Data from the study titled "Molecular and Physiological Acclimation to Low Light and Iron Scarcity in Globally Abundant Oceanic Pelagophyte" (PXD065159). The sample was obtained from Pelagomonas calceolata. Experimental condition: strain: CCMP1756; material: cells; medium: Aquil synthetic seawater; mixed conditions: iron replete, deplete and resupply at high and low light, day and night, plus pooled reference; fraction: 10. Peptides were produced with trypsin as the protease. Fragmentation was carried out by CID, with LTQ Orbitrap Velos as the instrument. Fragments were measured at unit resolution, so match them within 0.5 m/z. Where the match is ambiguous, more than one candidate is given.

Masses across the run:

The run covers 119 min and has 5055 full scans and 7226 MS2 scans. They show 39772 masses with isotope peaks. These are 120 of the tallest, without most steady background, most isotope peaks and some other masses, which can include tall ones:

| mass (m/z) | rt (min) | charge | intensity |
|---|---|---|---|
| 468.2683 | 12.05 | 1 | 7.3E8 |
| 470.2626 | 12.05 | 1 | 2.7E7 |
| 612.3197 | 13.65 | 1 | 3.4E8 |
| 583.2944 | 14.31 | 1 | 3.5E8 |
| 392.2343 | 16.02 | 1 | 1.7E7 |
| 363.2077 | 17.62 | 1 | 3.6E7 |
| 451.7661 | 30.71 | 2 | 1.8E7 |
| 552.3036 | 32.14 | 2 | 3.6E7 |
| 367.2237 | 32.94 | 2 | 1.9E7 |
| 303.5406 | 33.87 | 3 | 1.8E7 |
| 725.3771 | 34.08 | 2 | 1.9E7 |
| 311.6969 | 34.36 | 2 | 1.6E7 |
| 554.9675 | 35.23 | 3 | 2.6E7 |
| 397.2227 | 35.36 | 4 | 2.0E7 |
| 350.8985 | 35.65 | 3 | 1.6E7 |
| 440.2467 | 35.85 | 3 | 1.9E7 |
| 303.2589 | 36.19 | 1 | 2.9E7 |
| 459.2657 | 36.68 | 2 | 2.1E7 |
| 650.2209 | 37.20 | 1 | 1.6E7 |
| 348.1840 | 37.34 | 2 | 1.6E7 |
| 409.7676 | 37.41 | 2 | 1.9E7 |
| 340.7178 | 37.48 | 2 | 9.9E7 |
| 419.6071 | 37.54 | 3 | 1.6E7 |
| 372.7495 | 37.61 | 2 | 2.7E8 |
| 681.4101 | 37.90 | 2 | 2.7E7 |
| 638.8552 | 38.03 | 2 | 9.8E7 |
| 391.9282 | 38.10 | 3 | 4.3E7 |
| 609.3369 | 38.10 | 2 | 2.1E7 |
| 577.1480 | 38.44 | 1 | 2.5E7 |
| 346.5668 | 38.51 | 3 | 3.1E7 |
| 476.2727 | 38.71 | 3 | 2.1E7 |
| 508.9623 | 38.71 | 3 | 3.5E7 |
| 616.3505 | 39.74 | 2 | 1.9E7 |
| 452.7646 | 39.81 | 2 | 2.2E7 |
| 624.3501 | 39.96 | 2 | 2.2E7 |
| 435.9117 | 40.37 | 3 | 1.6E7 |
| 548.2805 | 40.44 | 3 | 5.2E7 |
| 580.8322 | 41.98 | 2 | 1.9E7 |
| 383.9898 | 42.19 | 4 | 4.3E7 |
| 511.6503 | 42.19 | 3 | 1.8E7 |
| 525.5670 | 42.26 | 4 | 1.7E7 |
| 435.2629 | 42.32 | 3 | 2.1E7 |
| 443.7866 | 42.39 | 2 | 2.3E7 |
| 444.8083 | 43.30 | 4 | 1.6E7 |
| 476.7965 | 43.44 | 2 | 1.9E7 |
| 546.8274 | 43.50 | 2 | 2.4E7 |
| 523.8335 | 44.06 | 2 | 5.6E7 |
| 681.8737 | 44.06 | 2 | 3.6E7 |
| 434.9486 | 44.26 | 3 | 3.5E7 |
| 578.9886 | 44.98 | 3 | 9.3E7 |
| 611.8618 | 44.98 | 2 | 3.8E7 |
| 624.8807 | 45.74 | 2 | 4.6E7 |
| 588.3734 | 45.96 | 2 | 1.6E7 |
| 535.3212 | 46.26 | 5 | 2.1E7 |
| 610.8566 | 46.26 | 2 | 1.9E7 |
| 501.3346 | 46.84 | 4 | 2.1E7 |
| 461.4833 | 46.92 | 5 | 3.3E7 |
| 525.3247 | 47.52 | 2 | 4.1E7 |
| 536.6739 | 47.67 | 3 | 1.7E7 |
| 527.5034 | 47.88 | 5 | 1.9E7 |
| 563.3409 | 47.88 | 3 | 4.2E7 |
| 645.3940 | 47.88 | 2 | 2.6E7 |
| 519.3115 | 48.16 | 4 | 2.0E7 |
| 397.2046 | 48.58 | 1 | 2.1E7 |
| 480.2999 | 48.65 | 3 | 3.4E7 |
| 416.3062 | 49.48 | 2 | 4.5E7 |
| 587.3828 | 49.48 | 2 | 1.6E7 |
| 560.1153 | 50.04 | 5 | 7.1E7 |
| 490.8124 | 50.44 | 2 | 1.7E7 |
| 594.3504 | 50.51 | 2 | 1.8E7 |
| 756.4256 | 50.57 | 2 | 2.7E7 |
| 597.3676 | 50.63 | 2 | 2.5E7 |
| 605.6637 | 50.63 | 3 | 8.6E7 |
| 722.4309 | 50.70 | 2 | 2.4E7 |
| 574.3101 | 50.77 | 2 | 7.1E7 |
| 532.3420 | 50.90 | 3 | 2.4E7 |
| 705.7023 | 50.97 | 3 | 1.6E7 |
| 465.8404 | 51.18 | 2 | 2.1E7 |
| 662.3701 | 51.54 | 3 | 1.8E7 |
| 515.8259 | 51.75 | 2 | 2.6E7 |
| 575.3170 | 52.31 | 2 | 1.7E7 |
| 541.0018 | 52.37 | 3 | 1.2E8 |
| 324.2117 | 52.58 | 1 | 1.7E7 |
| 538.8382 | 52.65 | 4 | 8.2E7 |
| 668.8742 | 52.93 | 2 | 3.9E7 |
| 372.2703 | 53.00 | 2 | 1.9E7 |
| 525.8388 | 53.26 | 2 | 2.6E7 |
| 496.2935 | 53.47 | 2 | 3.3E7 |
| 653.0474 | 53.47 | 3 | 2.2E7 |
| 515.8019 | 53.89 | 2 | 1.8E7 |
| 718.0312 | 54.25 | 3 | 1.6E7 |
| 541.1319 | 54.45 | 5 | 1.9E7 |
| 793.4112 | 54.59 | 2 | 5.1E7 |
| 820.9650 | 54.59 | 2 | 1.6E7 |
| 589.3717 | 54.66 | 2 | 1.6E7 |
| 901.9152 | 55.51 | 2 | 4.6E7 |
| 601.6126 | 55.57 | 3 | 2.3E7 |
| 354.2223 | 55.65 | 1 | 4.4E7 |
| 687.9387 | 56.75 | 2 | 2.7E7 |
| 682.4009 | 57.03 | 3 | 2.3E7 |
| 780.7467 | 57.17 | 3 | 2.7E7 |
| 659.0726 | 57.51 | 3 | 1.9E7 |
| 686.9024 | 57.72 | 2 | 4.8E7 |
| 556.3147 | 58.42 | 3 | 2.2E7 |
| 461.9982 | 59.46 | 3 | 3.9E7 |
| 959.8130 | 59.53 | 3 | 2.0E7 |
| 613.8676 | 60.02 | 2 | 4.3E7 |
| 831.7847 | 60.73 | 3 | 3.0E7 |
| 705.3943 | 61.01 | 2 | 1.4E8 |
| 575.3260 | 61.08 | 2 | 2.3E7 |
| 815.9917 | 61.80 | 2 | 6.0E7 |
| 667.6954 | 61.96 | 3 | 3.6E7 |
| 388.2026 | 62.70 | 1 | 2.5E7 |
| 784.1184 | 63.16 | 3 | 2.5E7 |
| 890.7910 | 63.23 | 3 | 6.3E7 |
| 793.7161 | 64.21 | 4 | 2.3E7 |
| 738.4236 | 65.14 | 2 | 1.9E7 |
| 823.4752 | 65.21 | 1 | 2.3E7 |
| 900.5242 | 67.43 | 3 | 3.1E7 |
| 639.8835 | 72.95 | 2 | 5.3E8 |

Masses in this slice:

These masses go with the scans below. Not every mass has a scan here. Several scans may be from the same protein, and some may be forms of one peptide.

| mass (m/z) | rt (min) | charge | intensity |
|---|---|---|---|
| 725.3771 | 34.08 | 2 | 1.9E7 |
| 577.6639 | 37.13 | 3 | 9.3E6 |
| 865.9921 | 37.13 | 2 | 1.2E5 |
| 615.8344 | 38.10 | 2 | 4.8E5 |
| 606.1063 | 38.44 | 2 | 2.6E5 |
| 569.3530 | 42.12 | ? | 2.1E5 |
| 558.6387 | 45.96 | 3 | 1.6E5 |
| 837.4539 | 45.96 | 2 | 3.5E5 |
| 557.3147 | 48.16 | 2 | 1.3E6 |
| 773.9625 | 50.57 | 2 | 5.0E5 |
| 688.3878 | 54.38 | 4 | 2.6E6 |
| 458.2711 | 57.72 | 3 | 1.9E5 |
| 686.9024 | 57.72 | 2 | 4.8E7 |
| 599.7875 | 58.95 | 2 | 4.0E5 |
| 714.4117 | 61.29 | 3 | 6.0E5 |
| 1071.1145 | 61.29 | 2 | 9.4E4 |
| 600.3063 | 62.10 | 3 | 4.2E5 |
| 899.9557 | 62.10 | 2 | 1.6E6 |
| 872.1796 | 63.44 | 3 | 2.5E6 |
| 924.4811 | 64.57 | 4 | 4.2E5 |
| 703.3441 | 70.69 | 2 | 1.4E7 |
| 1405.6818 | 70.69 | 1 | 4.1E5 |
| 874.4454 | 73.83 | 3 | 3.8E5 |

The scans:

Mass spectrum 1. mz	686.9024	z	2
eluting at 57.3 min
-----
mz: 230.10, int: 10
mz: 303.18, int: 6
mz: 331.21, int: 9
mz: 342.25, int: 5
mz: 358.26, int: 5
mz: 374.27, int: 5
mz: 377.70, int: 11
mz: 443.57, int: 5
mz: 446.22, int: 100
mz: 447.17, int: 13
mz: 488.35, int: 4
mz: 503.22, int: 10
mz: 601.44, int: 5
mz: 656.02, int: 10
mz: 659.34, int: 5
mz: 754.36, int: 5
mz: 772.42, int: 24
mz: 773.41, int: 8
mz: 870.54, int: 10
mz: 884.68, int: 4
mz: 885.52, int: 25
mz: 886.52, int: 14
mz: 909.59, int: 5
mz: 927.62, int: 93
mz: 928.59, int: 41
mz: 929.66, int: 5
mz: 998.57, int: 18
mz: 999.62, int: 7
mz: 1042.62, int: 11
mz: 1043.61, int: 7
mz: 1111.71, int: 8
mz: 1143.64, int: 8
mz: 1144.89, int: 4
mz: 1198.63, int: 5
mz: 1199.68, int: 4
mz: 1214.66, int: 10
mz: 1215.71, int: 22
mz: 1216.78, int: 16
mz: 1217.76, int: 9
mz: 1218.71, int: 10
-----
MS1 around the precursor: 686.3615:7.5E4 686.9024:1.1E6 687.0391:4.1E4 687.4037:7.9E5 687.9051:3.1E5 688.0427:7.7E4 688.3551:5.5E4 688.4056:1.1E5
Peptide call: (tmt)-TDGPTALILSR
Certainty: near certain
Alternative assignments: nothing close
Protein: transketolase (PCAL00307_LOCUS8523, A0A7S4E6F1)
Matched peaks: a1 303.18, b1 331.21, y3-NH3 358.26, b2 446.22, b2 13C 447.17, y4 488.35, b3 503.22, y5 601.44, b6-H2O 754.36, b6 772.42, y8 870.54, b7 885.52, b7 13C 886.52, y9-H2O 909.59, y9 927.62, y9 13C 928.59, b8 998.57, b8 13C 999.62, y10 1042.62, y10 13C 1043.61, b9 1111.71, b10 1198.63, b10 13C 1199.68

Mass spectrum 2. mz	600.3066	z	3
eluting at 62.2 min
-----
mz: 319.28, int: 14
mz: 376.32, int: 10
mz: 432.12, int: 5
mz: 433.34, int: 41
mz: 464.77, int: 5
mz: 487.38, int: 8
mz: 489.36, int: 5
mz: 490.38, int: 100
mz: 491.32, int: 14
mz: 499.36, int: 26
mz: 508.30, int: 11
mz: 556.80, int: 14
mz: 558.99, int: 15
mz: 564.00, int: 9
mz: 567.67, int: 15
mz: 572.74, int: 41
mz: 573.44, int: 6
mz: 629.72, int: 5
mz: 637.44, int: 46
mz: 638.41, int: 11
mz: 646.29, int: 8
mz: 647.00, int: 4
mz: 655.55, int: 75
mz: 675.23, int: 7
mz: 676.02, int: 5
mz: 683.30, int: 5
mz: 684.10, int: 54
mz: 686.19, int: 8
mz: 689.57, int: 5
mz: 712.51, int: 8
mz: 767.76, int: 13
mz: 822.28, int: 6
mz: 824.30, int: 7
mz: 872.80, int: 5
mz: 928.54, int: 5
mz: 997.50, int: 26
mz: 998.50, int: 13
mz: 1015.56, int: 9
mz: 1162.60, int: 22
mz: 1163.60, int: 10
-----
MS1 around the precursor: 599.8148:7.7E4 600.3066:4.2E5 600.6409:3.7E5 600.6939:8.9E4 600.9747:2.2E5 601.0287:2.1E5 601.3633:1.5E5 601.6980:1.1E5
Peptide call: (tmt)-YYQEDSFFGGK(tmt)
Certainty: near certain
Alternative assignments: nothing close
Protein: Urea transporter (PCAL00307_LOCUS14949, A0A7S4A030)
Matched peaks: y4++ 319.28, y1 376.32, y2 433.34, b5++ 464.77, y3 490.38, y3 13C 491.32, b6-H2O++ 499.36, b6++ 508.30, b7-H2O++ 572.74, y4 637.44, y4 13C 638.41, b8-H2O++ 646.29, b8++ 655.55, b9++ 684.10, b10++ 712.51, b5 928.54, b6-H2O 997.50, b6-H2O 13C 998.50, b6 1015.56, b7 1162.60, b7 13C 1163.60

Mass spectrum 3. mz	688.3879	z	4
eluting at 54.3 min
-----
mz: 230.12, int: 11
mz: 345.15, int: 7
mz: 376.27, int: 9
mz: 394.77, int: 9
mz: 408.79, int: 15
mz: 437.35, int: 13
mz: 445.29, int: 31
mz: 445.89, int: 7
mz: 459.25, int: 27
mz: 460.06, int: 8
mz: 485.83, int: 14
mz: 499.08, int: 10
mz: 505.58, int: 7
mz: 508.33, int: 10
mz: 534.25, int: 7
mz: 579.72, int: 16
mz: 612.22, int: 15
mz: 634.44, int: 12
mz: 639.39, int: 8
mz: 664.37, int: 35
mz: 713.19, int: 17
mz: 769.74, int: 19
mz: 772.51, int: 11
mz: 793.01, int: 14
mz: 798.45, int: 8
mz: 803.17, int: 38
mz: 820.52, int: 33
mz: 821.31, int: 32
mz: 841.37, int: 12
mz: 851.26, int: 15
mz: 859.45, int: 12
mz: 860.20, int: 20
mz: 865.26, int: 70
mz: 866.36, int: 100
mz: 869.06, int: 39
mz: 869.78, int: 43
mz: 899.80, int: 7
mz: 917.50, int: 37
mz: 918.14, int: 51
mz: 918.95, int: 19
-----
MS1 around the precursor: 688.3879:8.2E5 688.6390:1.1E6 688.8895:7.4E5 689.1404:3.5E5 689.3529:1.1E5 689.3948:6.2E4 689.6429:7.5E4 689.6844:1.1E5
Peptide call: (tmt)-DK(tmt)NTPPPSELFLYREEK(tmt)
Certainty: near certain
Alternative assignments: nothing close
Protein: Urea transporter (PCAL00307_LOCUS14949, A0A7S4A030)
Matched peaks: b1 345.15, y1 376.27, b3++ 408.79, b4++ 459.25, y2 505.58, y6++ 534.25, y12+++ 579.72, y13+++ 612.22, y3 634.44, b8-H2O++ 639.39, y8++ 664.37, b9++ 713.19, b10++ 769.74, b3-H2O 798.45, y16+++ 803.17, y11++ 820.52, y12-H2O++ 860.20, y12++ 869.06, b12++ 899.80, b4 or y13++ 917.50

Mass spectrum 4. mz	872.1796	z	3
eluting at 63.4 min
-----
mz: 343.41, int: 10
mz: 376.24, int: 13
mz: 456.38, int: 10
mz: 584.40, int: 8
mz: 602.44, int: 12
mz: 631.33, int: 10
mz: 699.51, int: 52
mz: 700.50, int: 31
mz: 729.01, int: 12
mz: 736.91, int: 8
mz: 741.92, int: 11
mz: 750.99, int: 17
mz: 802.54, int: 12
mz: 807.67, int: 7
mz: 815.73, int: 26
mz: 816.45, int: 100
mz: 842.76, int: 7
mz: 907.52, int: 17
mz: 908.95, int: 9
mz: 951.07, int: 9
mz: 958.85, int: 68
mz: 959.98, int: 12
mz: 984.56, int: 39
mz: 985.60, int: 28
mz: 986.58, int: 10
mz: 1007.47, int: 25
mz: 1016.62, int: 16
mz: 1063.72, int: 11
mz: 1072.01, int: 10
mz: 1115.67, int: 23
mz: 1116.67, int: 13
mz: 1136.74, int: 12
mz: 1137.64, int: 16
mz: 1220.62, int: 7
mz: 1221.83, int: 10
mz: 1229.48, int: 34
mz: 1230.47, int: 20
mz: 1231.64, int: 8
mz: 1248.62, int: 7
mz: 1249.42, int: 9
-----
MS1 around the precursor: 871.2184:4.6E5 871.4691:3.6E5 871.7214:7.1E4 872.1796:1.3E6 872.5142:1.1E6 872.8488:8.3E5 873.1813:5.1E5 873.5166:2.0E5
Peptide call: (tmt)-ILQDGIDGK(tmt)TPSEAELLK(tmt)
Certainty: near certain
Alternative assignments: nothing close
Protein: transketolase (PCAL00307_LOCUS8523, A0A7S4E6F1)
Matched peaks: b1 343.41, y1 376.24, b2 456.38, b3 584.40, y3 602.44, b4 699.51, b10-NH3++ or b10-H2O++ 741.92, y5 802.54, y11++ 816.45, b12++ 842.76, y14++ 958.85, b7 984.56, b7 13C 985.60, b16++ 1063.72, y8 1115.67, y8 13C 1116.67, y17++ 1136.74

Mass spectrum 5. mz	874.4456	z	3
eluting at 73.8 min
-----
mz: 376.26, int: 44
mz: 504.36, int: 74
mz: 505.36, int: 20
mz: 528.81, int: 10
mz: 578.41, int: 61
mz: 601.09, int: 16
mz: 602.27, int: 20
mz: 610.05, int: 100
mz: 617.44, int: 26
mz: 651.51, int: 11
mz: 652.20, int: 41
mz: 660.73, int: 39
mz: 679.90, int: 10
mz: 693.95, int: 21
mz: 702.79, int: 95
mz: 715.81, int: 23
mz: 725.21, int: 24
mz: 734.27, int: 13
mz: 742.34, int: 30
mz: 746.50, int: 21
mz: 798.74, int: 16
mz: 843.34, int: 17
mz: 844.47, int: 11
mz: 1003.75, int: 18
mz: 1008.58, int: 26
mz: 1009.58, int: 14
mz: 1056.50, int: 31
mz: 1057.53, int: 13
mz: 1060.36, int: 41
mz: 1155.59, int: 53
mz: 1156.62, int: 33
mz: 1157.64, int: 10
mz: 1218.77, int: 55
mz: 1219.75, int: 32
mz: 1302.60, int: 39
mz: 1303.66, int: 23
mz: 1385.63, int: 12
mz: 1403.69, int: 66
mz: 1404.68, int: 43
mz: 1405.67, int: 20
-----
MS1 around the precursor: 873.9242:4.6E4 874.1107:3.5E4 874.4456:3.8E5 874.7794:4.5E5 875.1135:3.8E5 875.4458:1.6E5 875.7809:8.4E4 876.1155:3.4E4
Peptide call: (tmt)-MSNYDTDVFTPLFDEIQK(tmt)
Certainty: near certain
Alternative assignments: nothing close
Protein: Alanine--tRNA ligase (PECAL_5P04600, A0A8J2X5F8)
Matched peaks: y1 376.26, y2 504.36, y2 13C 505.36, b7++ 528.81, b8++ 578.41, y8++ 610.05, y3 617.44, b9++ 652.20, y9++ 660.73, b10++ 702.79, y10++ 734.27, b11-H2O++ or b11-NH3++ 742.34, y4 746.50, y6 1008.58, y6 13C 1009.58, b7 1056.50, b7 13C 1057.53, b8 1155.59, b8 13C 1156.62, y8 1218.77, y8 13C 1219.75, b9 1302.60, b9 13C 1303.66, b10-H2O 1385.63, b10 1403.69, b10 13C 1404.68

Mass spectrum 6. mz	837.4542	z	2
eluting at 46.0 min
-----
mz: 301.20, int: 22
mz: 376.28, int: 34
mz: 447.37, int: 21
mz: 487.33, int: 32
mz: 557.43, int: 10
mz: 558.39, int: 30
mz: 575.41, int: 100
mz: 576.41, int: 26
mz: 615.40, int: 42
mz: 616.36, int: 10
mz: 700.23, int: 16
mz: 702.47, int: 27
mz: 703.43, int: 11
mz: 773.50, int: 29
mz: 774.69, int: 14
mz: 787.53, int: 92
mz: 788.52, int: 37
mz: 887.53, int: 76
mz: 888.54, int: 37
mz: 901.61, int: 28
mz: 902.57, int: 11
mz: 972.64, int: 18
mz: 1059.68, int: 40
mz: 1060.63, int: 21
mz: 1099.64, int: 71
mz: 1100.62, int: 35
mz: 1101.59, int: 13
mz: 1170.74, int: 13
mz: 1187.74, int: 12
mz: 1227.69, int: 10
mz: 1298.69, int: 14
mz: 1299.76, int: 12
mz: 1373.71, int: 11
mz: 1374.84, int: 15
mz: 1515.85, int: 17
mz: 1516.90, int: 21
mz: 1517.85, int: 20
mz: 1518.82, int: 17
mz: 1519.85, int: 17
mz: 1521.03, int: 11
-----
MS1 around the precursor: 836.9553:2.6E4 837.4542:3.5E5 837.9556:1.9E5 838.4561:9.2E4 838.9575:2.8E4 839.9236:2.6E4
Peptide call: (tmt)-AWQSANPDQAK(tmt)
Certainty: near certain
Alternative assignments: nothing close
Protein: transketolase (PCAL00307_LOCUS8523, A0A7S4E6F1)
Matched peaks: b1 301.20, y1 376.28, y2 447.37, b2 487.33, y3-H2O 557.43, y3-NH3 558.39, y3 575.41, y3 13C 576.41, b3 615.40, b3 13C 616.36, b4 702.47, b4 13C 703.43, b5 773.50, b5 13C 774.69, y5 787.53, y5 13C 788.52, b6 887.53, b6 13C 888.54, y6 901.61, y6 13C 902.57, y7 972.64, y8 1059.68, y8 13C 1060.63, b8 1099.64, b8 13C 1100.62, y9-NH3 1170.74, y9 1187.74, b9 1227.69, b10 1298.69, b10 13C 1299.76, y10 1373.71

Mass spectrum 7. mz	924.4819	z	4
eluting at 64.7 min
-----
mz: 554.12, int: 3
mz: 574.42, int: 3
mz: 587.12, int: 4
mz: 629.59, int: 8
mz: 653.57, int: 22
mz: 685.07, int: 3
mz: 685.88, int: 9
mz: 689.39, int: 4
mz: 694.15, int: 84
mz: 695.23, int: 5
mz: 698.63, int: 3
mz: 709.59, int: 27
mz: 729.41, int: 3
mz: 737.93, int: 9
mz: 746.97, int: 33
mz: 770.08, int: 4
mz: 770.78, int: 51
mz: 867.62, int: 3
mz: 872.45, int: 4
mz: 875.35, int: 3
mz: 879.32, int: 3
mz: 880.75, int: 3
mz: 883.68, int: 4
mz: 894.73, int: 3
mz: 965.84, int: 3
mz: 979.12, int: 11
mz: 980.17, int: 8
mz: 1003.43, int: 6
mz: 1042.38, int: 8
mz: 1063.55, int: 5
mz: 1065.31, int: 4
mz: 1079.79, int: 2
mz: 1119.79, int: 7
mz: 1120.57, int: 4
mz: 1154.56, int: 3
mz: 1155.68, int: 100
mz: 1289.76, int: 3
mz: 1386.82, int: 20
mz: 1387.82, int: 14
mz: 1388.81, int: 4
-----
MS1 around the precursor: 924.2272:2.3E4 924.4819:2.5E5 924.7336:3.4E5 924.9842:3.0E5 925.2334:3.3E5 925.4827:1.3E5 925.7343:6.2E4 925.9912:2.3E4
Peptide call: (tmt)-K(tmt)LC(cam)GDNNLHFVEAPALAPPEFNIDAADAAR
Certainty: very likely
Alternative assignments: nothing close
Protein: GTP-binding nuclear protein (PCAL00307_LOCUS5377, A0A7S3ZPZ2)
Matched peaks: y6 574.42, y7 689.39, y13++ 694.15, y14++ 729.41, b16+++ 746.97, b17+++ 770.78, b13++ 979.12, y10 1063.55, b16++ 1119.79, y12 1289.76, y13 1386.82, y13 13C 1387.82

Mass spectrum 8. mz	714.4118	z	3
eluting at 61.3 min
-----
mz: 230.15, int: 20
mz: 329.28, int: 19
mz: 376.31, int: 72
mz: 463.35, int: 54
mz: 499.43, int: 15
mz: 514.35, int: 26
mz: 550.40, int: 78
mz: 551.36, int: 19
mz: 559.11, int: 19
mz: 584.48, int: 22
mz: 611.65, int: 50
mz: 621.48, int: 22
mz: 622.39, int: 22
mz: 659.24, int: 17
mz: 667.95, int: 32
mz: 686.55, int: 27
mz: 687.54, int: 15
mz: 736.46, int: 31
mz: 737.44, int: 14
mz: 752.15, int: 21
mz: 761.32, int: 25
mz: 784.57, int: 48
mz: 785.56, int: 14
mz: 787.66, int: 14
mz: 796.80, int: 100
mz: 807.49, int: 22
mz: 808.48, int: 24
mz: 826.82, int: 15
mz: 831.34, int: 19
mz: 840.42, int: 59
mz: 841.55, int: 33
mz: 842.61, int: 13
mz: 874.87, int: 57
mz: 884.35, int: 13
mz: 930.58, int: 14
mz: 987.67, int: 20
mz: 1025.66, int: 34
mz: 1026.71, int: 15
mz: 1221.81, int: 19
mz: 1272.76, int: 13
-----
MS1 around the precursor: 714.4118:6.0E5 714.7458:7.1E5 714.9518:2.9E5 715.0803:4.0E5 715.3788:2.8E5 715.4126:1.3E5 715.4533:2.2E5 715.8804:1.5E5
Peptide call: (tmt)-QLLEAGPSPVLADASSK(tmt)
Certainty: near certain
Alternative assignments: nothing close
Protein: Tudor domain-containing protein (PECAL_5P26780, A0A8J2X3Z7)
Matched peaks: y1 376.31, y2 463.35, y3 550.40, y3 13C 551.36, y9++ 559.11, b3 584.48, b10++ 611.65, y4 621.48, b11-H2O++ 659.24, b11++ 667.95, y5 736.46, y5 13C 737.44, b13-H2O++ 752.15, b13++ 761.32, b5 784.57, b5 13C 785.56, b14-H2O++ 787.66, b14++ 796.80, y6 807.49, b15++ 840.42, b16-H2O++ 874.87, b8 1025.66, b8 13C 1026.71, b10 1221.81

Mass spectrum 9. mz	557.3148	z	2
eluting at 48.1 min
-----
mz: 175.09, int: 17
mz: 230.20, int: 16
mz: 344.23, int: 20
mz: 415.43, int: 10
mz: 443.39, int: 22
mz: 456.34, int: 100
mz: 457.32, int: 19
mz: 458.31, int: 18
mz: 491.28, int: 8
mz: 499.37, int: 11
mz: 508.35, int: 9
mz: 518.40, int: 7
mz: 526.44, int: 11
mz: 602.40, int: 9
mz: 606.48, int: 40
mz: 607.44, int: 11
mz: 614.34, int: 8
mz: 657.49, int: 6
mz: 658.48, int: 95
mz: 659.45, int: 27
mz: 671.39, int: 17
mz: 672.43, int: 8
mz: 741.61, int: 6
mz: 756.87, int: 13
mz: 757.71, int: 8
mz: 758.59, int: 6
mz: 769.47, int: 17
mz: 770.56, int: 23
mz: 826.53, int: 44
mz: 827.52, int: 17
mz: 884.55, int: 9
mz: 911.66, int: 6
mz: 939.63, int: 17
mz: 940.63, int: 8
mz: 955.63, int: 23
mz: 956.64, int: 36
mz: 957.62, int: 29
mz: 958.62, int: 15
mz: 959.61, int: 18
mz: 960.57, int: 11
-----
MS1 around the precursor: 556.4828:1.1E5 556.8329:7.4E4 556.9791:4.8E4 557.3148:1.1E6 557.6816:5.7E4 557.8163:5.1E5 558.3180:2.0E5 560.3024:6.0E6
Peptide call: (tmt)-NVYYGIR
Certainty: near certain
Alternative assignments: nothing close
Protein: transketolase (PCAL00307_LOCUS8523, A0A7S4E6F1)
Matched peaks: y1 175.09, b1 344.23, a2 415.43, b2 443.39, y4-NH3 491.28, y4 508.35, b3 606.48, b3 13C 607.44, y5 671.39, y5 13C 672.43, a4 741.61, b4 769.47, y6 770.56, b5 826.53, b5 13C 827.52, a6 911.66, b6 939.63, b6 13C 940.63

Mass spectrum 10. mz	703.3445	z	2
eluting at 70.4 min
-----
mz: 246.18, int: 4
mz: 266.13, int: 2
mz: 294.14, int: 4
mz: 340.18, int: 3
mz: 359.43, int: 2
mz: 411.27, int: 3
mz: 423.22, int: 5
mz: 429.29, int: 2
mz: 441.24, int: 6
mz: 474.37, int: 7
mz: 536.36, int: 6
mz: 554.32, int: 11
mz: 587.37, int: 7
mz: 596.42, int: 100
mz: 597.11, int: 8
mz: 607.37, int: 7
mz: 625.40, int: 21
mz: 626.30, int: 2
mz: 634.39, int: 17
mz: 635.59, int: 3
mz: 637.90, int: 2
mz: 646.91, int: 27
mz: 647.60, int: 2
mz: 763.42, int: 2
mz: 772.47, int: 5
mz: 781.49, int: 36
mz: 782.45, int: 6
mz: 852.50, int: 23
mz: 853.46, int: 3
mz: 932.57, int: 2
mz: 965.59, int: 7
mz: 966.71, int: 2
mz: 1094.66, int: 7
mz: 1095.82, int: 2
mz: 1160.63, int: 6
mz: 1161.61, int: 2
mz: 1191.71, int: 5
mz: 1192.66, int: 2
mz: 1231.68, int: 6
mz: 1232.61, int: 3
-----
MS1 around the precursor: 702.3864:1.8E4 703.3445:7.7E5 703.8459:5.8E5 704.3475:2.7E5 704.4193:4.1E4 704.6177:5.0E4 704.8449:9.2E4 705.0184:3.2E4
Peptide call: (ac)-ATPELAFC(cam)DLAR
Certainty: near certain
Alternative assignments: nothing close
Protein: Urea transporter (PCAL00307_LOCUS14949, A0A7S4A030)
Matched peaks: y2 246.18, b3-H2O 294.14, y3 359.43, b4-H2O 423.22, b4 441.24, y4 474.37, b5-H2O 536.36, b5 554.32, y10-H2O++ 587.37, y10++ 596.42, b6-H2O 607.37, b6 625.40, b6 13C 626.30, y5 634.39, y11++ 646.91, y6-H2O 763.42, b7 772.47, y6 781.49, y6 13C 782.45, y7 852.50, y7 13C 853.46, b8 932.57, y8 965.59, y8 13C 966.71, y9 1094.66, y9 13C 1095.82, b10 1160.63, b10 13C 1161.61, y10 1191.71, y10 13C 1192.66, b11 1231.68, b11 13C 1232.61

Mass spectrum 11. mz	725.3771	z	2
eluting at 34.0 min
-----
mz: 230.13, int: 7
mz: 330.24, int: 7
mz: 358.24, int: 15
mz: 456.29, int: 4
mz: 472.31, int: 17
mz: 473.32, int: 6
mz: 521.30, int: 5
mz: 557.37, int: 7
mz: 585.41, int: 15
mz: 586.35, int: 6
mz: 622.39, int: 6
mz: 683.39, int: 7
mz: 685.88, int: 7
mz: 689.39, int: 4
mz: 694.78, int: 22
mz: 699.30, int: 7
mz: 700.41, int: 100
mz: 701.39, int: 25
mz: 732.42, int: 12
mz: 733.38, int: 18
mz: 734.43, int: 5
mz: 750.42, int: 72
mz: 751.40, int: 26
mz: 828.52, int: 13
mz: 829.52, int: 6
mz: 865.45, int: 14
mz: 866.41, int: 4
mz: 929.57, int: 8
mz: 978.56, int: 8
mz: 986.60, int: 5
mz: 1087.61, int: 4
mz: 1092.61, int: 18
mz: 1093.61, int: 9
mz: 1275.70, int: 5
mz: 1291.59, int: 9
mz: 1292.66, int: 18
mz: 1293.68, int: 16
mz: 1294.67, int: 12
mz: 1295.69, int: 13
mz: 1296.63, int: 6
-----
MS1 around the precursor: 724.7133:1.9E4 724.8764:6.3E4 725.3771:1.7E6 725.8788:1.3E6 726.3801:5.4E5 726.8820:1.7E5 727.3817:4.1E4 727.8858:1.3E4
Peptide call: (tmt)-QNLDQTGTTSR
Certainty: near certain
Alternative assignments: nothing close
Protein: transketolase (PCAL00307_LOCUS8523, A0A7S4E6F1)
Matched peaks: a1 330.24, b1 358.24, b2 472.31, b2 13C 473.32, y5 521.30, a3 557.37, b3 585.41, b3 13C 586.35, y6 622.39, b4-NH3 683.39, b4 700.41, b4 13C 701.39, y7-H2O 732.42, y7-NH3 733.38, y7-NH3 13C 734.43, y7 750.42, y7 13C 751.40, b5 828.52, b5 13C 829.52, y8 865.45, y8 13C 866.41, b6 929.57, y9 978.56, b7 986.60, b8 1087.61, y10 1092.61, y10 13C 1093.61, b10 1275.70

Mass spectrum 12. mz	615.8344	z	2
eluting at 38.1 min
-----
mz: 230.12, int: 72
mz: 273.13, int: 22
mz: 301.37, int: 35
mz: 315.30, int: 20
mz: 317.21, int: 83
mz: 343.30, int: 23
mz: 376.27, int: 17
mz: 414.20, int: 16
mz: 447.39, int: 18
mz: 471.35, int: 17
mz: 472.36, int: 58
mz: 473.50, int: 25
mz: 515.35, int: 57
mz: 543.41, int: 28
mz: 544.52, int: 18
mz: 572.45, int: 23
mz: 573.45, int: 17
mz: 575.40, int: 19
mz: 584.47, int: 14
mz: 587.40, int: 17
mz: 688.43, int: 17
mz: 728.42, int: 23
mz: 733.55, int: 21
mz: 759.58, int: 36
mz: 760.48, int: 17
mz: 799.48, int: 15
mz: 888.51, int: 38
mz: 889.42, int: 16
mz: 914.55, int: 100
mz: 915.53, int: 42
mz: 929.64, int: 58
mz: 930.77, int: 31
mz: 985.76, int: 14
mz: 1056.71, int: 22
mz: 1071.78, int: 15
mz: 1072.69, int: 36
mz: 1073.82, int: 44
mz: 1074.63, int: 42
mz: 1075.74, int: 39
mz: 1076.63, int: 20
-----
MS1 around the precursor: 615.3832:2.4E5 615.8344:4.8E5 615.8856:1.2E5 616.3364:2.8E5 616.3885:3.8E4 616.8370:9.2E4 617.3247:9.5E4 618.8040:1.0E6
Peptide call: (tmt)-LEAGQADAAR
Certainty: near certain
Alternative assignments: nothing close
Protein: Uncharacterized protein (PCAL00307_LOCUS19789, A0A7S4A5F6)
Matched peaks: a1 315.30, y3 317.21, b1 343.30, y4-H2O 414.20, b2 472.36, b2 13C 473.50, a3 515.35, b3 543.41, a4 572.45, y7 688.43, b5 728.42, y8 759.58, y8 13C 760.48, b6 799.48, y9 888.51, y9 13C 889.42, b7 914.55, b7 13C 915.53, b9 1056.71

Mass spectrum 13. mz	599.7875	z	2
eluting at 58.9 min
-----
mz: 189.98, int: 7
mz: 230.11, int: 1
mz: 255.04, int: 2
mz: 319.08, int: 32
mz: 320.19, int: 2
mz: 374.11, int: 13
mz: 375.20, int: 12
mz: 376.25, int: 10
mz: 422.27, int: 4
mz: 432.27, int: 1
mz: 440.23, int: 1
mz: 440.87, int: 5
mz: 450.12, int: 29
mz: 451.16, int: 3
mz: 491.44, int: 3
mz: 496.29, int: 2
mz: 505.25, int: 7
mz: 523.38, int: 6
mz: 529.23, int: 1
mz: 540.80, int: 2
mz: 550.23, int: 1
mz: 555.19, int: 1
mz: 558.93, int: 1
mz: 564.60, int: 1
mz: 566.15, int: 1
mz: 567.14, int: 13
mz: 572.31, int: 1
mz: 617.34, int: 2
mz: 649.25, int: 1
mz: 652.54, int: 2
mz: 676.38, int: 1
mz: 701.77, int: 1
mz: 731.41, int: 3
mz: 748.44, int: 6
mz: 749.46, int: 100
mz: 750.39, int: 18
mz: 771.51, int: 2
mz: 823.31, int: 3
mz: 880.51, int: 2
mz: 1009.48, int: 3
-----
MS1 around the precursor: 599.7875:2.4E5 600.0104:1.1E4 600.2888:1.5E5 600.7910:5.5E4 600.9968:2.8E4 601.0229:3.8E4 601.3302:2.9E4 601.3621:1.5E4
Peptide call: (ac)-M(ox)EMPEFK(tmt)
Certainty: near certain
Alternative assignments: nothing close
Protein: GTP-binding nuclear protein (PCAL00307_LOCUS5377, A0A7S3ZPZ2)
Matched peaks: b1 189.98, b2 319.08, y1 376.25, a3 422.27, y5++ 440.87, b3 450.12, b3 13C 451.16, y6-H2O++ 496.29, y2 523.38, y4-H2O 731.41, y4 749.46, y4 13C 750.39, b6 823.31, y6 1009.48

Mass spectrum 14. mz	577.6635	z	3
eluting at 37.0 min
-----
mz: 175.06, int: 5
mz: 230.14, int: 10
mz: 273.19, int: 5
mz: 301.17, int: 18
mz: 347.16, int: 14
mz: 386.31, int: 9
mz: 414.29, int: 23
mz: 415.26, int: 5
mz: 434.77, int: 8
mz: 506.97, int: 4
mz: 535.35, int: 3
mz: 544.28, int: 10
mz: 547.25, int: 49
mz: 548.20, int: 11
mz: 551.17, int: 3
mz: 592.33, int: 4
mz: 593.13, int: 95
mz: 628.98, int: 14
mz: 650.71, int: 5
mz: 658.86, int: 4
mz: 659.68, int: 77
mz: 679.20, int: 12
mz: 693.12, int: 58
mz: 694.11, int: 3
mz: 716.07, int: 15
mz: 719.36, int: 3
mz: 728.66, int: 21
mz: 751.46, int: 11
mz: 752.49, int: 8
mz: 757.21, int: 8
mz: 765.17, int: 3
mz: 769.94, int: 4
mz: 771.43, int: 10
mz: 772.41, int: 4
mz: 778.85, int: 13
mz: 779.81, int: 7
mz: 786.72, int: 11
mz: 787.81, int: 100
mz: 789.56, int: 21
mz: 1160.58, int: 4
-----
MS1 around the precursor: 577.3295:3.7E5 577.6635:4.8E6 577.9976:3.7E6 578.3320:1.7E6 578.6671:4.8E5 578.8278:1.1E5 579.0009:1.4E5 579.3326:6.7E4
Peptide call: (tmt)-AIPK(tmt)GSGDAEATR
Certainty: near certain
Alternative assignments: nothing close
Protein: transketolase (PCAL00307_LOCUS8523, A0A7S4E6F1)
Matched peaks: y1 175.06, a1 273.19, b1 301.17, y3 347.16, a2 386.31, b2 414.29, b2 13C 415.26, b4++ 434.77, b6++ 506.97, b7++ 535.35, y5 547.25, y5 13C 548.20, b8++ 593.13, y11++ 659.68, b10++ 693.12, y12++ 716.07, y7 719.36, b11++ 728.66, b12-H2O++ 769.94, b12++ 778.85

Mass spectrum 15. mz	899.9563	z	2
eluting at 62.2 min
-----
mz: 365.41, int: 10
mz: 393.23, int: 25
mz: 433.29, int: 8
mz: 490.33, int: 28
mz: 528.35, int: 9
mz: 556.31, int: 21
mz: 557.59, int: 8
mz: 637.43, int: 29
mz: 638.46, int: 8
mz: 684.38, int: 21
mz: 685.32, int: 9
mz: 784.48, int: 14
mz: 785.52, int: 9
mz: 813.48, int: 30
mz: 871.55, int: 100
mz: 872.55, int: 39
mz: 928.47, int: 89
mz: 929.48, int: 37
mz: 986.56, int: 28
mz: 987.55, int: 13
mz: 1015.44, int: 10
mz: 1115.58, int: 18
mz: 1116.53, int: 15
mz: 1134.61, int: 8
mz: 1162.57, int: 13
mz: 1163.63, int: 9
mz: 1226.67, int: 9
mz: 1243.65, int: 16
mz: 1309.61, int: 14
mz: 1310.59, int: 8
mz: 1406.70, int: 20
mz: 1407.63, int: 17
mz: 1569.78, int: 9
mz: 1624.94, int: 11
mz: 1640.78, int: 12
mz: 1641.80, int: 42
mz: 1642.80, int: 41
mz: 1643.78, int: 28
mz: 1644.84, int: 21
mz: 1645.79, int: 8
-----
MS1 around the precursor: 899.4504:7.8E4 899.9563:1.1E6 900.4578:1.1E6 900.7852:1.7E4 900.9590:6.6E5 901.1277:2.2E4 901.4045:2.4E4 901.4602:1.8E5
The same neutral mass as scan 2, in a different charge state and at about the same time. Recurring here: scan 2's b5, b6, b7, y2, y3 and y4.
Peptide call: (tmt)-YYQEDSFFGGK(tmt)
Certainty: near certain
Alternative assignments: nothing close
Protein: Urea transporter (PCAL00307_LOCUS14949, A0A7S4A030)
Matched peaks: a1 365.41, b1 393.23, y2 433.29, y3 490.33, a2 528.35, b2 556.31, y4 637.43, y4 13C 638.46, b3 684.38, b3 13C 685.32, y5 784.48, y5 13C 785.52, b4 813.48, y6 871.55, y6 13C 872.55, b5 928.47, b5 13C 929.48, y7 986.56, y7 13C 987.55, b6 1015.44, y8 1115.58, y8 13C 1116.53, a7 1134.61, b7 1162.57, b7 13C 1163.63, y9-NH3 1226.67, y9 1243.65, b8 1309.61, b8 13C 1310.59, y10 1406.70, y10 13C 1407.63

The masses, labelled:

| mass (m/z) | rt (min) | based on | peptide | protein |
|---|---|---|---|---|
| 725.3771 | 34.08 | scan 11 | (tmt)-QNLDQTGTTSR | transketolase (A0A7S4E6F1) |
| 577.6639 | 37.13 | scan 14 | (tmt)-AIPK(tmt)GSGDAEATR | transketolase (A0A7S4E6F1) |
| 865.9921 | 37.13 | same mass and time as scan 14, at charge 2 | (tmt)-AIPK(tmt)GSGDAEATR | transketolase (A0A7S4E6F1) |
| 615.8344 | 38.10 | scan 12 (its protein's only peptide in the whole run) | (tmt)-LEAGQADAAR | Uncharacterized protein (A0A7S4A5F6) (rests on one peptide) |
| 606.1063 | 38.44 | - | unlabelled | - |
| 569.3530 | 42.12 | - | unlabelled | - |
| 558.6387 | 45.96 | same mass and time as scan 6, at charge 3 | (tmt)-AWQSANPDQAK(tmt) | transketolase (A0A7S4E6F1) |
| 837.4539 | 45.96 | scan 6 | (tmt)-AWQSANPDQAK(tmt) | transketolase (A0A7S4E6F1) |
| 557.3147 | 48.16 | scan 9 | (tmt)-NVYYGIR | transketolase (A0A7S4E6F1) |
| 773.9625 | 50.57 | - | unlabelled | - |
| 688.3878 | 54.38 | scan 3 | (tmt)-DK(tmt)NTPPPSELFLYREEK(tmt) | Urea transporter (A0A7S4A030) |
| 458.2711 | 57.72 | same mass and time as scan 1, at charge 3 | (tmt)-TDGPTALILSR | transketolase (A0A7S4E6F1) |
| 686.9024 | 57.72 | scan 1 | (tmt)-TDGPTALILSR | transketolase (A0A7S4E6F1) |
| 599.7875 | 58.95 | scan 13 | (ac)-M(ox)EMPEFK(tmt) | GTP-binding nuclear protein (A0A7S3ZPZ2) |
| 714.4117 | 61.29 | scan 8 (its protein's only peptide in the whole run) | (tmt)-QLLEAGPSPVLADASSK(tmt) | Tudor domain-containing protein (A0A8J2X3Z7) (rests on one peptide) |
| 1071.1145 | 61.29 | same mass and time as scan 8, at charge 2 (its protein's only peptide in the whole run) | (tmt)-QLLEAGPSPVLADASSK(tmt) | Tudor domain-containing protein (A0A8J2X3Z7) (rests on one peptide) |
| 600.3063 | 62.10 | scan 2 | (tmt)-YYQEDSFFGGK(tmt) | Urea transporter (A0A7S4A030) |
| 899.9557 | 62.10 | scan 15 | (tmt)-YYQEDSFFGGK(tmt) | Urea transporter (A0A7S4A030) |
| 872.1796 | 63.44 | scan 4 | (tmt)-ILQDGIDGK(tmt)TPSEAELLK(tmt) | transketolase (A0A7S4E6F1) |
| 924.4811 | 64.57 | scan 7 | (tmt)-K(tmt)LC(cam)GDNNLHFVEAPALAPPEFNIDAADAAR | GTP-binding nuclear protein (A0A7S3ZPZ2) |
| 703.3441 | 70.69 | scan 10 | (ac)-ATPELAFC(cam)DLAR | Urea transporter (A0A7S4A030) |
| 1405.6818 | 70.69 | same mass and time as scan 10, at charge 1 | (ac)-ATPELAFC(cam)DLAR | Urea transporter (A0A7S4A030) |
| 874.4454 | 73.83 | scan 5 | (tmt)-MSNYDTDVFTPLFDEIQK(tmt) | Alanine--tRNA ligase (A0A8J2X5F8) |

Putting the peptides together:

- Scans 1, 4, 6, 9, 11 and 14: 6 peptides of transketolase (PCAL00307_LOCUS8523, A0A7S4E6F1). These scans cover residues 371-412, 462-468 and 568-589 of its 716 residues.
- Scans 2, 3, 10 and 15: 3 peptides of Urea transporter (PCAL00307_LOCUS14949, A0A7S4A030). These scans cover residues 17-28, 43-53 and 312-328 of its 740 residues.
- Scans 7 and 13: 2 peptides of GTP-binding nuclear protein (PCAL00307_LOCUS5377, A0A7S3ZPZ2). These scans cover residues 108-114 and 269-298 of its 318 residues.